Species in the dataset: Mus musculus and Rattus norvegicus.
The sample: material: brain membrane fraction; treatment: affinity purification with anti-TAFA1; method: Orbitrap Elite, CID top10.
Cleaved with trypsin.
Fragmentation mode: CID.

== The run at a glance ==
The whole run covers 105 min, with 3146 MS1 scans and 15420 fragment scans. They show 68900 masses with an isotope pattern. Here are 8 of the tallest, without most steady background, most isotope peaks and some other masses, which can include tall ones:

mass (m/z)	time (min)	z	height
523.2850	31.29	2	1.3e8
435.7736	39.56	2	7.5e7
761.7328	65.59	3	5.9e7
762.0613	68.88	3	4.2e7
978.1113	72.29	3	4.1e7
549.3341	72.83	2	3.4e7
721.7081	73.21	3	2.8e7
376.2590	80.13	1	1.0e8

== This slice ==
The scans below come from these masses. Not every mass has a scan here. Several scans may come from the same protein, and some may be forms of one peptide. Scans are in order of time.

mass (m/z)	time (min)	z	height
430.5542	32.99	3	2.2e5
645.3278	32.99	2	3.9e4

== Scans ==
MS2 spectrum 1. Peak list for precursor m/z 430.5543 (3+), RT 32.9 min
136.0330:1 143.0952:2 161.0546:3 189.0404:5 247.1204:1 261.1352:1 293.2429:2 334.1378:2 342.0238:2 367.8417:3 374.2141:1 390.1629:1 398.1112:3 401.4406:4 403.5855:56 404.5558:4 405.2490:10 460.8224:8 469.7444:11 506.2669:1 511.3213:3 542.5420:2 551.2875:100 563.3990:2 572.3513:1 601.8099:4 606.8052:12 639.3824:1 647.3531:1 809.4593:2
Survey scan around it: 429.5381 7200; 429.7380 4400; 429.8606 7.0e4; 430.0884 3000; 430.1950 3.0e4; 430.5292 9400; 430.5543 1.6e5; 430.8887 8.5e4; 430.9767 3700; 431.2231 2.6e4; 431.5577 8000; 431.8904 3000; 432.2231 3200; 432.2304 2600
Peptide candidates:
- STYEGLQHLNK	0.99
From: Protein FAM81A (Fam81a, Q3UXZ6)
Assigned peaks: 334.1378 b3-H2O, 405.2490 y7++, 469.7444 y8++, 506.2669 b9-H2O++, 551.2875 y9++, 601.8099 y10++, 639.3824 y5, 809.4593 y7

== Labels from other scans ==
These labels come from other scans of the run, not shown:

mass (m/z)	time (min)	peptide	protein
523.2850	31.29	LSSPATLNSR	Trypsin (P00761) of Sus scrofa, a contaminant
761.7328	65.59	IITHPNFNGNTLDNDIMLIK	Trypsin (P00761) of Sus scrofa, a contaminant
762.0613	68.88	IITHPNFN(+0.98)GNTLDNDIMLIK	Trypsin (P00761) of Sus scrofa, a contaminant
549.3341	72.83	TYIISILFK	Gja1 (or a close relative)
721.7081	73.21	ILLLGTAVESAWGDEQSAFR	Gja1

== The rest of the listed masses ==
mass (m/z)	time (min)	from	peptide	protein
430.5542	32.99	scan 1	STYEGLQHLNK	Fam81a
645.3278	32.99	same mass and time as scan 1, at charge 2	STYEGLQHLNK	Fam81a
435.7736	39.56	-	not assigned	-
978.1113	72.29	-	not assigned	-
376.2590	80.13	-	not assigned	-